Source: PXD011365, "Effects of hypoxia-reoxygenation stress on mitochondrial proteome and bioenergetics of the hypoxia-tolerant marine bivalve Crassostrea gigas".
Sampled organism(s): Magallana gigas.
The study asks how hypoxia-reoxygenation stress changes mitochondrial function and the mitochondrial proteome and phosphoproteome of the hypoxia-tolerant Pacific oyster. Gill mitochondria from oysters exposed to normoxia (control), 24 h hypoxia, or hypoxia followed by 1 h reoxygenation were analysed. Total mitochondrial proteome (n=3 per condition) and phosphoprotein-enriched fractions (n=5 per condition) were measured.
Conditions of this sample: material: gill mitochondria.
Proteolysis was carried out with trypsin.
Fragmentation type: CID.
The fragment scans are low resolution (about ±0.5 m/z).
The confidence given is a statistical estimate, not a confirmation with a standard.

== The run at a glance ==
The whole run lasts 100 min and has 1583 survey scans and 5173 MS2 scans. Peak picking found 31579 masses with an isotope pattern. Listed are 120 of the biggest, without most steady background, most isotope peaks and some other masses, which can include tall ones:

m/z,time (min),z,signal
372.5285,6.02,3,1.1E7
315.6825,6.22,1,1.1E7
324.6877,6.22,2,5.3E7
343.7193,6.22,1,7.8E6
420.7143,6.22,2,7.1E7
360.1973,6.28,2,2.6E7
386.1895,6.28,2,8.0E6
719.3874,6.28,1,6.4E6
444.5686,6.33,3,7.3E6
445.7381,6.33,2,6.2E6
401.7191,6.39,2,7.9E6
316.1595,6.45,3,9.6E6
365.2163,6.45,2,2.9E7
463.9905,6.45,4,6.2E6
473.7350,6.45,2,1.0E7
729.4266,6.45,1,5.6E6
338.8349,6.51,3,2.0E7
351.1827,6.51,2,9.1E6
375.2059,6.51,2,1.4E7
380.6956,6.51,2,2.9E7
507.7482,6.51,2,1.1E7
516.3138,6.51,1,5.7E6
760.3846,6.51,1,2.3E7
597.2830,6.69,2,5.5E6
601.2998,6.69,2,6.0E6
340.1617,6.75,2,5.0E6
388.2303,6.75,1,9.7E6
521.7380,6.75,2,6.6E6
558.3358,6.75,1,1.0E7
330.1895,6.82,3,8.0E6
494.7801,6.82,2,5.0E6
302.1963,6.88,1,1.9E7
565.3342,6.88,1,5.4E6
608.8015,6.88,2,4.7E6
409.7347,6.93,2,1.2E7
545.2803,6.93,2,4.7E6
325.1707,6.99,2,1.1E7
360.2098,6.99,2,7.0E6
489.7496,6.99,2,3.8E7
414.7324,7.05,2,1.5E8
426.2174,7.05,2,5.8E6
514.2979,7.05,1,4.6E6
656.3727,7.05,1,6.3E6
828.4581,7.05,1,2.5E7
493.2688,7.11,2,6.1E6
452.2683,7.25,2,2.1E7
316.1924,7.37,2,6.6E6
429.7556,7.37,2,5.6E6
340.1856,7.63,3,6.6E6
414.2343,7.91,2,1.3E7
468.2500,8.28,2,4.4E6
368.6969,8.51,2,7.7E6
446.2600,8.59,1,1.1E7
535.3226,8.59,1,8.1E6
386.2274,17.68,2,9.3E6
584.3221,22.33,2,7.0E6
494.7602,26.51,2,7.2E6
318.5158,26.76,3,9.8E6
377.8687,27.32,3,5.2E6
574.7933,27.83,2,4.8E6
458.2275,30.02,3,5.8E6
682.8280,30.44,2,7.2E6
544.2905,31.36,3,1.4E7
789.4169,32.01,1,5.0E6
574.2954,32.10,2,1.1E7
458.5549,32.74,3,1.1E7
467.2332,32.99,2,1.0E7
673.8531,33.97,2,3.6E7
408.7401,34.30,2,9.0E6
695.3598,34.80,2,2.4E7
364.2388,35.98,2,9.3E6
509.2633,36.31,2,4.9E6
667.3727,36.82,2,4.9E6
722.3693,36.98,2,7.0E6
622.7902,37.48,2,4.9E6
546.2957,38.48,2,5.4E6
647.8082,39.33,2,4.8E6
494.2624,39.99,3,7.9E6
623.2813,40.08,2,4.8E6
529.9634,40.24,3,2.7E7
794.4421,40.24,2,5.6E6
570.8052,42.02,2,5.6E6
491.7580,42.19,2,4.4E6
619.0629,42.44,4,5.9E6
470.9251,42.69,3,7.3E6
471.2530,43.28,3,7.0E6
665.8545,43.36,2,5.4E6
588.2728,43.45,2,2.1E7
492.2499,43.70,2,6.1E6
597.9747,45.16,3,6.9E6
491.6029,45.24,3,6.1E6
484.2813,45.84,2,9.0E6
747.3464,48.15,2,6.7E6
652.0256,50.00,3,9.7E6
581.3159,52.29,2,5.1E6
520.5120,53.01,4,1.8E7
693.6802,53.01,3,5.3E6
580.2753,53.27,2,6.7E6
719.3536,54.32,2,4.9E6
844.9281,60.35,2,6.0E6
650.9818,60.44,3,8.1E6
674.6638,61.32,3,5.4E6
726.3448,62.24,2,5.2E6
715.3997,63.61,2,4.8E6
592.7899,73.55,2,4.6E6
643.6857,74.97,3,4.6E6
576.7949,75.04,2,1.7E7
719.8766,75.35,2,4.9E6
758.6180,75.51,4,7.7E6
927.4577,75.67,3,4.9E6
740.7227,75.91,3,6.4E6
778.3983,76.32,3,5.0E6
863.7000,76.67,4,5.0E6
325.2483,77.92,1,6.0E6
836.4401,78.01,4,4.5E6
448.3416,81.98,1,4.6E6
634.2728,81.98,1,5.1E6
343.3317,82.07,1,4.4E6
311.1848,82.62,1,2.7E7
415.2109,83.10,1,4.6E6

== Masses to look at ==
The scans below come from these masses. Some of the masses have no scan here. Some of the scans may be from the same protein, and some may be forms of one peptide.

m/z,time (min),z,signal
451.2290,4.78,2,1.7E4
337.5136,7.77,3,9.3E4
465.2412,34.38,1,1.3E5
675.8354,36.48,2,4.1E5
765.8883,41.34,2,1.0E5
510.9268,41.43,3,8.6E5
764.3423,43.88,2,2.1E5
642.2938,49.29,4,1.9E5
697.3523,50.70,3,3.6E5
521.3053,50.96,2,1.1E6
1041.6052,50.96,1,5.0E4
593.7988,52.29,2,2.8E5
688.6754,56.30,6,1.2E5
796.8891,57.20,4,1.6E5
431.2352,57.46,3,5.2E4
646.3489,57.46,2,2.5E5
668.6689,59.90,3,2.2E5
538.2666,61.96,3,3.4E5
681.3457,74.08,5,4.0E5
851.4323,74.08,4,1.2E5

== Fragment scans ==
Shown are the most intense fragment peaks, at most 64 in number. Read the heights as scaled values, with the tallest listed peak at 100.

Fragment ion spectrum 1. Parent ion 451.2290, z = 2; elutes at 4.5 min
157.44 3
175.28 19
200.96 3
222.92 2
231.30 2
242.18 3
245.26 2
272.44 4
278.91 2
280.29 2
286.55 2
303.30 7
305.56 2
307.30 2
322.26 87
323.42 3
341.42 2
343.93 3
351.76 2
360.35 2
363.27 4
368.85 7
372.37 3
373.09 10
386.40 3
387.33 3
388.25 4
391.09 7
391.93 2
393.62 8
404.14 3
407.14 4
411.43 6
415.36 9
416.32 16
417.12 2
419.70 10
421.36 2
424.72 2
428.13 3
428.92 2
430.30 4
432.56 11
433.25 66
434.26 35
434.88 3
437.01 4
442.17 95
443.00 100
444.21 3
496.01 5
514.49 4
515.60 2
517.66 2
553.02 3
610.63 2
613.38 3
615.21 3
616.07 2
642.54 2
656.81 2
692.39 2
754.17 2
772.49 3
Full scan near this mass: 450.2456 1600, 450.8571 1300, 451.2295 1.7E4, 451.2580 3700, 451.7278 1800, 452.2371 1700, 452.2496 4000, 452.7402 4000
Matched peaks:
* 175.28 = y1
* 272.44 = y2
* 386.40 = y3
* 514.49 = y5
* 388.25 = b4
* 613.38 = b7-NH3
* 442.17 = p-H2O²⁺
* 515.60 = y5 iso1
Top candidate: TGQTAGNPR - 45%
Protein: NAD(P)H oxidase (H2O2-forming) (A0A8W8I9Z0, Magallana gigas), if the peptide is right

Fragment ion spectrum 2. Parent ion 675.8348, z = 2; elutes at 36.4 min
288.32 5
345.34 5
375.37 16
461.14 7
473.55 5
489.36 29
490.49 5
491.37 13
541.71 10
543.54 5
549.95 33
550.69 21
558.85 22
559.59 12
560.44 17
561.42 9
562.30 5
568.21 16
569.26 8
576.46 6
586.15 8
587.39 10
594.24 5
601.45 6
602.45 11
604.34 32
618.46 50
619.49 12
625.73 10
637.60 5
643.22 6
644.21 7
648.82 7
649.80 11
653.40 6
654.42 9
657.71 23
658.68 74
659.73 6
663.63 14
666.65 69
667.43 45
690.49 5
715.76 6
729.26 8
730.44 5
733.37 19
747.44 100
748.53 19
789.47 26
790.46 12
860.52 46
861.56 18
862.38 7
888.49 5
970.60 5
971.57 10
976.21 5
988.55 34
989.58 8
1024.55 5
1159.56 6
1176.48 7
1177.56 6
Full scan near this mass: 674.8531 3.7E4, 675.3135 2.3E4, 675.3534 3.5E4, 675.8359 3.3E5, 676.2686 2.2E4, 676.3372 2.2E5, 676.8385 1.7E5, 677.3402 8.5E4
Matched peaks:
* 288.32 = y2
* 375.37 = y3
* 489.36 = y4
* 618.46 = y5
* 747.44 = y6
* 860.52 = y7
* 988.55 = y8
* 558.85 = y9²⁺
* 602.45 = y10²⁺
* 491.37 = b4
* 604.34 = b5
* 733.37 = b6
* 1176.48 = b10
* 601.45 = y5-NH3
* 970.60 = y8-H2O
* 971.57 = y8-NH3
* 549.95 = y9-H2O²⁺
* 345.34 = b3-H2O
* 587.39 = b5-NH3
* 1159.56 = b10-NH3
* 576.46 = a5
* 666.65 = p-H2O²⁺
* 490.49 = y4 iso1
* 619.49 = y5 iso1
* 748.53 = y6 iso1
* 861.56 = y7 iso1
* 989.58 = y8 iso1
* 1177.56 = b10 iso1
Top candidate: FSQQLEENSLR - 99%
Protein: Apolipophorin (CGI_10006238, K1PFG1, Magallana gigas)

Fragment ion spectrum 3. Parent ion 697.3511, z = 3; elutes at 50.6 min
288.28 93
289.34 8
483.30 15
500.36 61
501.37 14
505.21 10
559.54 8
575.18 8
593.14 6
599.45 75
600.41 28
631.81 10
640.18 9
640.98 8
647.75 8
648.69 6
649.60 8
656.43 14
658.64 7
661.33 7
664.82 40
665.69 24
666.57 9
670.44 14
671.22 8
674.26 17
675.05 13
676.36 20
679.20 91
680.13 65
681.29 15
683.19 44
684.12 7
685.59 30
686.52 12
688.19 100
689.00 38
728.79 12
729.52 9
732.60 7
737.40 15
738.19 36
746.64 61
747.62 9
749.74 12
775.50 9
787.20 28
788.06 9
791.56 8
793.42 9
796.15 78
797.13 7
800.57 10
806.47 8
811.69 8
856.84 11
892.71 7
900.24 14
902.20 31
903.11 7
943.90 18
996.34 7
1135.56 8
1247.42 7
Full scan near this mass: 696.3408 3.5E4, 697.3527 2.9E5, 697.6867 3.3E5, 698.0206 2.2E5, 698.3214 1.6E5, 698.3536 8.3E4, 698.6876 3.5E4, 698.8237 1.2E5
Matched peaks:
* 288.28 = y2
* 500.36 = y4
* 599.45 = y5
* 811.69 = y7
* 649.60 = y11²⁺
* 749.74 = y13²⁺
* 856.84 = y15²⁺
* 900.24 = y16²⁺
* 943.90 = y17²⁺
* 593.14 = b6
* 793.42 = b8
* 746.64 = b14²⁺
* 796.15 = b15²⁺
* 902.20 = b17²⁺
* 483.30 = y4-NH3
* 775.50 = b8-H2O
* 737.40 = b14-H2O²⁺
* 787.20 = b15-H2O²⁺
* 501.37 = y4 iso1
* 600.41 = y5 iso1
Top candidate: GM[+15.9949]SSTLAEKEDNIVVPDLR - 99%
Protein: NAD(P)H oxidase (H2O2-forming) (A0A8W8I9Z0, Magallana gigas)

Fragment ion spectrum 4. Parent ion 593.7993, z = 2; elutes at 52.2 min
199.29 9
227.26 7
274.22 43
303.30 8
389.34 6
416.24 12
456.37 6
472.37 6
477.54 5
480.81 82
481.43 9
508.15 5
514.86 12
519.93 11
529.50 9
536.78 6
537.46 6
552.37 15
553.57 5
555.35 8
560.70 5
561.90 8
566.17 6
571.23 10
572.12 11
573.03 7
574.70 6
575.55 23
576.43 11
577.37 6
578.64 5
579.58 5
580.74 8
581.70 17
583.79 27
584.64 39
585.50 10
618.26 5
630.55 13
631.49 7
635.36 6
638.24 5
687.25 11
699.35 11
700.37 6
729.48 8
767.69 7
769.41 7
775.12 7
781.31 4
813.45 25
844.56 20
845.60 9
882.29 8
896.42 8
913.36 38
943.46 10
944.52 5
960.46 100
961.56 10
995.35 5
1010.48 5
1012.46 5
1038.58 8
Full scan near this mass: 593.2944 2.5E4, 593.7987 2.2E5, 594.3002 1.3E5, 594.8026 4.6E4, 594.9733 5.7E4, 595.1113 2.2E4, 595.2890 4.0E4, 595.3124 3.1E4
Matched peaks:
* 274.22 = y2
* 389.34 = y3
* 552.37 = y4
* 699.35 = y5
* 813.45 = y6
* 960.46 = y7
* 480.81 = y7²⁺
* 537.46 = y8²⁺
* 227.26 = b2
* 635.36 = b5
* 913.36 = b7
* 1012.46 = b8
* 943.46 = y7-NH3
* 618.26 = b5-NH3
* 781.31 = b6-NH3
* 896.42 = b7-NH3
* 199.29 = a2
* 584.64 = p-H2O²⁺
* 553.57 = y4 iso1
* 700.37 = y5 iso1
* 944.52 = y7-NH3 iso1
* 961.56 = y7 iso1
Top candidate: LIFNM[+15.9949]YDVR - 99%
Protein: NAD(P)H oxidase (H2O2-forming) (A0A8W8I9Z0, Magallana gigas)

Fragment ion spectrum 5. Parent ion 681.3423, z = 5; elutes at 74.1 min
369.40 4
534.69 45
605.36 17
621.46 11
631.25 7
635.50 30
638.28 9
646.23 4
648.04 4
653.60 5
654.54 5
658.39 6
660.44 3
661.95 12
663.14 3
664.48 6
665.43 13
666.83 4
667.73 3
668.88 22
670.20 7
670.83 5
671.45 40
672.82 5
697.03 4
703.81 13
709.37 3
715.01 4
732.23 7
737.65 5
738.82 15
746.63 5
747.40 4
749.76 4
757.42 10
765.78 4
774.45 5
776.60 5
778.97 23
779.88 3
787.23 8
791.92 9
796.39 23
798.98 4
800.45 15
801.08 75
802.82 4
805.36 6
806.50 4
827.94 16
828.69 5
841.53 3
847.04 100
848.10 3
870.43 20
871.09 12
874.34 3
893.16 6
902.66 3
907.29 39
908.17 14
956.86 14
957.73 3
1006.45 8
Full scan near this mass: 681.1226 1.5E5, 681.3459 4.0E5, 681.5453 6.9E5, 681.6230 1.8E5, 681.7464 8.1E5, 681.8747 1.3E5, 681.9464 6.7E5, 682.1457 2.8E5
Matched peaks:
* 805.36 = y7
* 801.08 = y13²⁺
* 907.29 = y15²⁺
* 605.36 = y15³⁺
* 956.86 = y16²⁺
* 638.28 = y16³⁺
* 1006.45 = y17²⁺
* 671.45 = y17³⁺
* 871.09 = y22³⁺
* 806.50 = y7 iso1
Top candidate: GM[+15.9949]SSTLAEKEDNIVVPDLREHLFGPLEFSR - 90%
Protein: NAD(P)H oxidase (H2O2-forming) (A0A8W8I9Z0, Magallana gigas)

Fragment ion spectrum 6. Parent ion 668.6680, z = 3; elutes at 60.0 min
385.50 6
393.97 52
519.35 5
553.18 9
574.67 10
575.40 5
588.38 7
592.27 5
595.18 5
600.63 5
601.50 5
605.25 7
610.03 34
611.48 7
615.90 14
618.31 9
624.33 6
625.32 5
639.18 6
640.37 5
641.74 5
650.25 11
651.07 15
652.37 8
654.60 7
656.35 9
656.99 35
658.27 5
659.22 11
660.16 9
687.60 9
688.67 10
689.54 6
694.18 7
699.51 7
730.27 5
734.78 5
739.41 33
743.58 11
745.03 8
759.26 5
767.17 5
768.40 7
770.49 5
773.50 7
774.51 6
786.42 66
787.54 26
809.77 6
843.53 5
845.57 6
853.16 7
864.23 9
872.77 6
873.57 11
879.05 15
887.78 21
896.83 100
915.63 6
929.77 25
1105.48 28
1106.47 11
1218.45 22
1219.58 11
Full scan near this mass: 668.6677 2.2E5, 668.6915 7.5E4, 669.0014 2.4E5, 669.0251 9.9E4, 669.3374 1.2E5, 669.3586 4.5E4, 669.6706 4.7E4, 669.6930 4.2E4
Matched peaks:
* 519.35 = y5
* 618.31 = y6
* 786.42 = y8
* 393.97 = y8²⁺
* 896.83 = y17²⁺
* 1105.48 = b10
* 553.18 = b10²⁺
* 1218.45 = b11
* 610.03 = b11²⁺
* 658.27 = b12²⁺
* 743.58 = b14²⁺
* 879.05 = b17²⁺
* 929.77 = b18²⁺
* 768.40 = y8-H2O
* 639.18 = b6-H2O
* 787.54 = y8 iso1
* 1106.47 = b10 iso1
* 1219.58 = b11 iso1
Top candidate: LVSQDNFGEDLPAVEAATK - 99%
Protein: Spectrin beta chain (CGI_10013845, K1QFR9, Magallana gigas)

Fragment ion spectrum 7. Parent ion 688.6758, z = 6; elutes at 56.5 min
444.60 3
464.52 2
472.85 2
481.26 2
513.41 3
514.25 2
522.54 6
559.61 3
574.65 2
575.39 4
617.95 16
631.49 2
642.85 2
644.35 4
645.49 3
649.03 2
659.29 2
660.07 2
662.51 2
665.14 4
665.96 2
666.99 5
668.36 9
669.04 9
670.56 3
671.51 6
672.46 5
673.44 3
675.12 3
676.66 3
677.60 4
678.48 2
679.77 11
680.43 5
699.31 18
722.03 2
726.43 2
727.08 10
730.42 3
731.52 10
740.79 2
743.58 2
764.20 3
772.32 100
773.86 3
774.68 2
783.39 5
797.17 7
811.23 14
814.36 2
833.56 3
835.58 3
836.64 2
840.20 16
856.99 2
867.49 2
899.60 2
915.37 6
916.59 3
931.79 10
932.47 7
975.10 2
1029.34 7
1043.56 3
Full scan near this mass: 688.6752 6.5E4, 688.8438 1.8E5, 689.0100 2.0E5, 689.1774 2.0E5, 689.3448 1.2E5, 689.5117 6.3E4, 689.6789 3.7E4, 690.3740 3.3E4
Matched peaks:
* 833.56 = y9
* 931.79 = y27³⁺
* 644.35 = b6
* 772.32 = b7
* 1043.56 = b10
* 668.36 = b12²⁺
Top candidate: KSPPAYQDGVYEPAGQDRPNPFTISEIAHKGESGLGSAR - 90%
Protein: NAD(P)H oxidase (H2O2-forming) (A0A8W8I9Z0, Magallana gigas)

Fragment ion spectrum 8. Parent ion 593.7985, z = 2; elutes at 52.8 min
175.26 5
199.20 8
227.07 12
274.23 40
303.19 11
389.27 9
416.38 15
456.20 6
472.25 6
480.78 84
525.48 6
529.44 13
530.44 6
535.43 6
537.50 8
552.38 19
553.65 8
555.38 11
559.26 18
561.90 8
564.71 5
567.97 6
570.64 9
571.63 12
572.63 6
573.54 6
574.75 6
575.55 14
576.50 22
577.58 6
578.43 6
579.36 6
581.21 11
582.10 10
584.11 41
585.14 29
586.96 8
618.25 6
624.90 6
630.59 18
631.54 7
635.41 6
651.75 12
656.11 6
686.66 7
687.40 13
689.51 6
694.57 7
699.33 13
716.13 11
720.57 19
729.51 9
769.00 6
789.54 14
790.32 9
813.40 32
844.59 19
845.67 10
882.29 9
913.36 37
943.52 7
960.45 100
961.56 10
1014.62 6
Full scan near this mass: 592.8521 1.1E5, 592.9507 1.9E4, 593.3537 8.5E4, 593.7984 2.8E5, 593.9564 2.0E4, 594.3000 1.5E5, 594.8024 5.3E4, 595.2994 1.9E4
The same precursor as scan 4. The peaks in common include that scan's y2, y3, y4, y5, y6, y7, y7²⁺ and y8²⁺.
Matched peaks:
* 175.26 = y1
* 274.23 = y2
* 389.27 = y3
* 552.38 = y4
* 699.33 = y5
* 813.40 = y6
* 960.45 = y7
* 480.78 = y7²⁺
* 537.50 = y8²⁺
* 227.07 = b2
* 635.41 = b5
* 913.36 = b7
* 618.25 = b5-NH3
* 199.20 = a2
* 961.56 = y7 iso1
Top candidate: LIFNM[+15.9949]YDVR - 99%
Protein: NAD(P)H oxidase (H2O2-forming) (A0A8W8I9Z0, Magallana gigas)

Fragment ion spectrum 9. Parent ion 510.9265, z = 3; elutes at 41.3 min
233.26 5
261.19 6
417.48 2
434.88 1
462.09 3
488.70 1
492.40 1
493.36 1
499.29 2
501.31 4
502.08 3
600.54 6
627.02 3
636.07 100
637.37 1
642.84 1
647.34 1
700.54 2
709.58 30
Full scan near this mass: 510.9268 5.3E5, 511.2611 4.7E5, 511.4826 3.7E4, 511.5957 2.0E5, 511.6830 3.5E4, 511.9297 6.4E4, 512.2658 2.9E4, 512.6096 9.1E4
Matched peaks:
* 600.54 = y10²⁺
* 636.07 = y11²⁺
* 709.58 = y12²⁺
* 261.19 = b2
* 627.02 = y11-H2O²⁺
* 233.26 = a2
Top candidate: IFASDEYESTLKK - 90%
Protein: NAD(P)H oxidase (H2O2-forming) (A0A8W8I9Z0, Magallana gigas)

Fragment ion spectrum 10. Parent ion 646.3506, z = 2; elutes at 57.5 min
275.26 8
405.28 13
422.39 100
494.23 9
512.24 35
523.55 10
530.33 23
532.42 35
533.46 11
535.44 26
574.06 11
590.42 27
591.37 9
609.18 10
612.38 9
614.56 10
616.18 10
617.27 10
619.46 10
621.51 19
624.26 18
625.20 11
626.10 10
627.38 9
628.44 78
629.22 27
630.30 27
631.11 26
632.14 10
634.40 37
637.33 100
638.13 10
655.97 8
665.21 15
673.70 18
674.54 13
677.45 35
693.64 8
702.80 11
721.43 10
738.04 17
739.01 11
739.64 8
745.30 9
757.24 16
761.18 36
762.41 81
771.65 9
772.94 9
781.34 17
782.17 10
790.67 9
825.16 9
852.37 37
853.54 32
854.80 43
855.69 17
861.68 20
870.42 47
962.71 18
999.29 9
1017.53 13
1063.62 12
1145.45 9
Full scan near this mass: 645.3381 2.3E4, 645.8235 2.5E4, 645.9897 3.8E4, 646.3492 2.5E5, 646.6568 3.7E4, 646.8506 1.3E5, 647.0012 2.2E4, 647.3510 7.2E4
Matched peaks:
* 275.26 = y2
* 422.39 = y3
* 535.44 = y4
* 762.41 = y6
* 861.68 = y7
* 962.71 = y8
* 1063.62 = y9
* 532.42 = y9²⁺
* 530.33 = b5
* 870.42 = b8
* 1017.53 = b9
* 405.28 = y3-NH3
* 627.38 = b6-NH3
* 637.33 = p-H2O²⁺
Top candidate: DLTTVNLLM[+15.9949]QK - 99%
Protein: Spectrin beta chain (CGI_10013845, K1QFR9, Magallana gigas)

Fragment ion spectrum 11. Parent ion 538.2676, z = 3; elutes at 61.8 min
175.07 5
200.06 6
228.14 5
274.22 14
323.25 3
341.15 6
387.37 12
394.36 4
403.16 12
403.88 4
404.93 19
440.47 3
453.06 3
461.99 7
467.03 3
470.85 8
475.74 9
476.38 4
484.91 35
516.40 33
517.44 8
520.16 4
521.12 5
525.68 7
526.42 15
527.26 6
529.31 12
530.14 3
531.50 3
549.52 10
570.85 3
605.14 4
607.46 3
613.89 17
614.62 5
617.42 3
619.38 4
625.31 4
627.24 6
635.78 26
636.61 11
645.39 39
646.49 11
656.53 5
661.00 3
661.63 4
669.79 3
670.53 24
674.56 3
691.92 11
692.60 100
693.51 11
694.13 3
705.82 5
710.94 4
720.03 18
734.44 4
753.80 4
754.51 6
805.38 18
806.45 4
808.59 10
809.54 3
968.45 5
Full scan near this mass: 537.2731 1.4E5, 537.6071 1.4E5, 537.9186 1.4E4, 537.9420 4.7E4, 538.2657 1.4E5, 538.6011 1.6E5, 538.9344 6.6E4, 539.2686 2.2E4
Matched peaks:
* 175.07 = y1
* 274.22 = y2
* 387.37 = y3
* 516.40 = y4
* 645.39 = y5
* 323.25 = y5²⁺
* 808.59 = y6
* 404.93 = y6²⁺
* 440.47 = y7²⁺
* 619.38 = b5
* 734.44 = b6
* 805.38 = b7
* 403.16 = b7²⁺
* 968.45 = b8
* 484.91 = b8²⁺
* 549.52 = b9²⁺
* 613.89 = b10²⁺
* 670.53 = b11²⁺
* 720.03 = b12²⁺
* 475.74 = b8-H2O²⁺
* 517.44 = y4 iso1
* 646.49 = y5 iso1
* 806.45 = b7 iso1
* 809.54 = y6 iso1
Top candidate: M[+15.9949]KTLEDAYEELVR - 99%
Protein: Spectrin beta chain (CGI_10013845, K1QFR9, Magallana gigas)

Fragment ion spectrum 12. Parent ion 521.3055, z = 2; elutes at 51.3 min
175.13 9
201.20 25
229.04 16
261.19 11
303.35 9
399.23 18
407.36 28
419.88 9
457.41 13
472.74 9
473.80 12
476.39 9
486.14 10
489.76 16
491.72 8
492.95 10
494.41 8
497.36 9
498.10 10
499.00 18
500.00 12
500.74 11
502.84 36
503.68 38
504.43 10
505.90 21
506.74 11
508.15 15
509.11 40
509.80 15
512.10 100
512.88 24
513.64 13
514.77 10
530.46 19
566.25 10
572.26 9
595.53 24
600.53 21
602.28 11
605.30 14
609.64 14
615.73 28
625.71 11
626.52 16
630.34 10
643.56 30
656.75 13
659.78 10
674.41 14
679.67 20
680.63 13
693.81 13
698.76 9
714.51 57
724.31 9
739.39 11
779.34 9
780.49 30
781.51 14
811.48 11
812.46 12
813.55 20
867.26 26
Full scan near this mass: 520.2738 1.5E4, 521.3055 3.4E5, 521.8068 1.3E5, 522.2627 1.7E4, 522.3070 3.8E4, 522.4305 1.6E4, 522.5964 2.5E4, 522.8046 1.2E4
Matched peaks:
* 175.13 = y1
* 303.35 = y2
* 530.46 = y4
* 643.56 = y5
* 714.51 = y6
* 813.55 = y7
* 229.04 = b2
* 399.23 = b4
* 739.39 = b7
* 494.41 = b5-H2O
* 201.20 = a2
* 512.10 = p-H2O²⁺
Top candidate: DLVAINIQR - 99%
Protein: NAD(P)H oxidase (H2O2-forming) (A0A8W8I9Z0, Magallana gigas)

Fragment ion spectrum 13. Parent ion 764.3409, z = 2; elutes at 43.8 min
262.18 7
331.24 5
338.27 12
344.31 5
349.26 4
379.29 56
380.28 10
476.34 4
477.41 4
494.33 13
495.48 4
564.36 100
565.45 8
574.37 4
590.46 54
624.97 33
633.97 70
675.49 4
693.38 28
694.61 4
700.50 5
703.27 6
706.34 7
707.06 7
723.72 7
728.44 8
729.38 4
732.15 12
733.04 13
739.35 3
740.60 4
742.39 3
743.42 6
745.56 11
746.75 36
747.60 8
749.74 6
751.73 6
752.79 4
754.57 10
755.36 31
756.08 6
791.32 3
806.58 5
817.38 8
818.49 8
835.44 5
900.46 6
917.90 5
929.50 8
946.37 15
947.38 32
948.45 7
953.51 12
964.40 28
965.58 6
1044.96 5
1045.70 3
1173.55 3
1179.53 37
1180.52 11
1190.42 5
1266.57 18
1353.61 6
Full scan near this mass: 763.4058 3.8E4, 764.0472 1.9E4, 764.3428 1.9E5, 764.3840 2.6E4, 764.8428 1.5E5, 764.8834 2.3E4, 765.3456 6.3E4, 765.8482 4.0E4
Matched peaks:
* 338.27 = y2
* 564.36 = y4
* 693.38 = y5
* 806.58 = y6
* 953.51 = y7
* 477.41 = y7²⁺
* 1179.53 = y9
* 590.46 = y9²⁺
* 1266.57 = y10
* 633.97 = y10²⁺
* 262.18 = b2
* 349.26 = b3
* 835.44 = b7
* 964.40 = b8
* 1190.42 = b10
* 1353.61 = b11
* 624.97 = y10-H2O²⁺
* 331.24 = b3-H2O
* 817.38 = b7-H2O
* 946.37 = b8-H2O
* 1173.55 = b10-NH3
* 755.36 = p-H2O²⁺
* 565.45 = y4 iso1
* 965.58 = b8 iso1
* 1180.52 = y9 iso1
Top candidate: FNSPEM[+15.9949]LEPEYR - 99%
Protein: Uncharacterized protein (CGI_10014540, K1QSN7, Magallana gigas)

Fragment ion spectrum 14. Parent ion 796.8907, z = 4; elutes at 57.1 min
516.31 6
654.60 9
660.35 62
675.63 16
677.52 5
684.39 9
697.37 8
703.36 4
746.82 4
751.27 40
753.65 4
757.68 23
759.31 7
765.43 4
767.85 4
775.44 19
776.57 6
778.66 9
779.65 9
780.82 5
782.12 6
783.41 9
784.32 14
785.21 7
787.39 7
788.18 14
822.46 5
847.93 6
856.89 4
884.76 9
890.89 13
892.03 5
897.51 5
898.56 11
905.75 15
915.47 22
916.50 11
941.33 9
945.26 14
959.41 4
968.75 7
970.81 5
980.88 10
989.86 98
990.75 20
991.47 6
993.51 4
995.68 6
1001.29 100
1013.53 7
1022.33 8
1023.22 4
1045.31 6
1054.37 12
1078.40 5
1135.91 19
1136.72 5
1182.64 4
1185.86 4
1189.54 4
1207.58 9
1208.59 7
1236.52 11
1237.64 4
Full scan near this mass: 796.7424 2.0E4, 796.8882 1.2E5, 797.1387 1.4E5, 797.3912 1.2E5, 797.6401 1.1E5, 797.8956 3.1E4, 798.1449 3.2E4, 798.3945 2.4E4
Matched peaks:
* 684.39 = y6
* 898.56 = y8
* 905.75 = y16²⁺
* 941.33 = y17²⁺
* 989.86 = y18²⁺
* 660.35 = y18³⁺
* 1054.37 = y19²⁺
* 1135.91 = y20²⁺
* 757.68 = y20³⁺
* 1001.29 = y27³⁺
* 516.31 = b5
* 759.31 = b7
* 915.47 = b9
* 1078.40 = b10
* 1207.58 = b11
* 1022.33 = b19²⁺
* 1189.54 = b11-H2O
* 1208.59 = b11 iso1
Top candidate: SPPAYQDGVYEPAGQDRPNPFTISEIAHK - 99%
Protein: NAD(P)H oxidase (H2O2-forming) (A0A8W8I9Z0, Magallana gigas)

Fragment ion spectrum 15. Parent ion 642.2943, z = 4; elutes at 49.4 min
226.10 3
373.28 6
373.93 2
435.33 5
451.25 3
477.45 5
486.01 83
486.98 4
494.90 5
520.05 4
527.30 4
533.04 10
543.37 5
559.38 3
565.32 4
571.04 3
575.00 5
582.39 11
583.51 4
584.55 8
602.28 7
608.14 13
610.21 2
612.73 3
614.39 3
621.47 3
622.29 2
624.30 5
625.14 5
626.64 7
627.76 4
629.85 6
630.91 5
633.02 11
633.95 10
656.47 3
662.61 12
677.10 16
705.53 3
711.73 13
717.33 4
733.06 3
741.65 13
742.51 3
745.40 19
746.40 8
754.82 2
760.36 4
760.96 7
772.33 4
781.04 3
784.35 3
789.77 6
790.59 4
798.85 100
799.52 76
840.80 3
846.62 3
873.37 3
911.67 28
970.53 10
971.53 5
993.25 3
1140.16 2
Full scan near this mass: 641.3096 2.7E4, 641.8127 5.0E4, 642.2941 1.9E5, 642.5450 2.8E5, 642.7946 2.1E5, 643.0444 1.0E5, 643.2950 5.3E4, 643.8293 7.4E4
Matched peaks:
* 435.33 = y3
* 582.39 = y4
* 745.40 = y5
* 873.37 = y6
* 970.53 = y7
* 486.01 = y7²⁺
* 584.55 = b10²⁺
* 741.65 = b13²⁺
* 798.85 = b14²⁺
* 533.04 = b14³⁺
* 911.67 = b16²⁺
* 662.61 = b17³⁺
* 711.73 = b18³⁺
* 1140.16 = b19²⁺
* 608.14 = b16³⁺ or y9²⁺
* 677.10 = b12²⁺ or y17³⁺
* 583.51 = y4 iso1
* 746.40 = y5 iso1
* 971.53 = y7 iso1
Top candidate: M[+15.9949]KDFGDKVTEGQEDPQYM[+15.9949]FLR - 99%
Protein: Spectrin beta chain (CGI_10013845, K1QFR9, Magallana gigas)

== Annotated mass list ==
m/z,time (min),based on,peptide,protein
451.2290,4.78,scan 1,TGQTAGNPR (only a guess),"NAD(P)H oxidase (H2O2-forming) (A0A8W8I9Z0), if the peptide is right"
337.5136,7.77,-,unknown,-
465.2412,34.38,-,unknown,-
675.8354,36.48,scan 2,FSQQLEENSLR,Apolipophorin (K1PFG1)
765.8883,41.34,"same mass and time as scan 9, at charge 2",IFASDEYESTLKK,NAD(P)H oxidase (H2O2-forming) (A0A8W8I9Z0)
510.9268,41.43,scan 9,IFASDEYESTLKK,NAD(P)H oxidase (H2O2-forming) (A0A8W8I9Z0)
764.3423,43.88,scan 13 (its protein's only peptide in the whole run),FNSPEM[+15.9949]LEPEYR,Uncharacterized protein (K1QSN7) (rests on one peptide)
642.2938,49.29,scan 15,M[+15.9949]KDFGDKVTEGQEDPQYM[+15.9949]FLR,Spectrin beta chain (K1QFR9)
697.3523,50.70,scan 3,GM[+15.9949]SSTLAEKEDNIVVPDLR,NAD(P)H oxidase (H2O2-forming) (A0A8W8I9Z0)
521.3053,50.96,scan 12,DLVAINIQR,NAD(P)H oxidase (H2O2-forming) (A0A8W8I9Z0)
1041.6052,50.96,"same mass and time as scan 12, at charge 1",DLVAINIQR,NAD(P)H oxidase (H2O2-forming) (A0A8W8I9Z0)
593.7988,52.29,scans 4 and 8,LIFNM[+15.9949]YDVR,NAD(P)H oxidase (H2O2-forming) (A0A8W8I9Z0)
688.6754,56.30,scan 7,KSPPAYQDGVYEPAGQDRPNPFTISEIAHKGESGLGSAR,NAD(P)H oxidase (H2O2-forming) (A0A8W8I9Z0)
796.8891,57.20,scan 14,SPPAYQDGVYEPAGQDRPNPFTISEIAHK,NAD(P)H oxidase (H2O2-forming) (A0A8W8I9Z0)
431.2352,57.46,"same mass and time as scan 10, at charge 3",DLTTVNLLM[+15.9949]QK,Spectrin beta chain (K1QFR9)
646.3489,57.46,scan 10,DLTTVNLLM[+15.9949]QK,Spectrin beta chain (K1QFR9)
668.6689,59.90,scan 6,LVSQDNFGEDLPAVEAATK,Spectrin beta chain (K1QFR9)
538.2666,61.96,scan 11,M[+15.9949]KTLEDAYEELVR,Spectrin beta chain (K1QFR9)
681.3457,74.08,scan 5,GM[+15.9949]SSTLAEKEDNIVVPDLREHLFGPLEFSR,NAD(P)H oxidase (H2O2-forming) (A0A8W8I9Z0)
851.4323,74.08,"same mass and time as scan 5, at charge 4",GM[+15.9949]SSTLAEKEDNIVVPDLREHLFGPLEFSR,NAD(P)H oxidase (H2O2-forming) (A0A8W8I9Z0)

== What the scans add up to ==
- Scans 3, 4, 5, 7, 8, 9, 12 and 14: 7 peptides of NAD(P)H oxidase (H2O2-forming) (A0A8W8I9Z0, Magallana gigas). These scans cover residues 61-99, 427-456, 458-466, 909-917 and 974-986 of its 1573 residues. Scan 1 may belong here too.
- Scans 6, 10, 11 and 15: 4 peptides of Spectrin beta chain (CGI_10013845, K1QFR9, Magallana gigas). These scans cover residues 435-453, 608-620, 1116-1136 and 1407-1417 of its 2419 residues.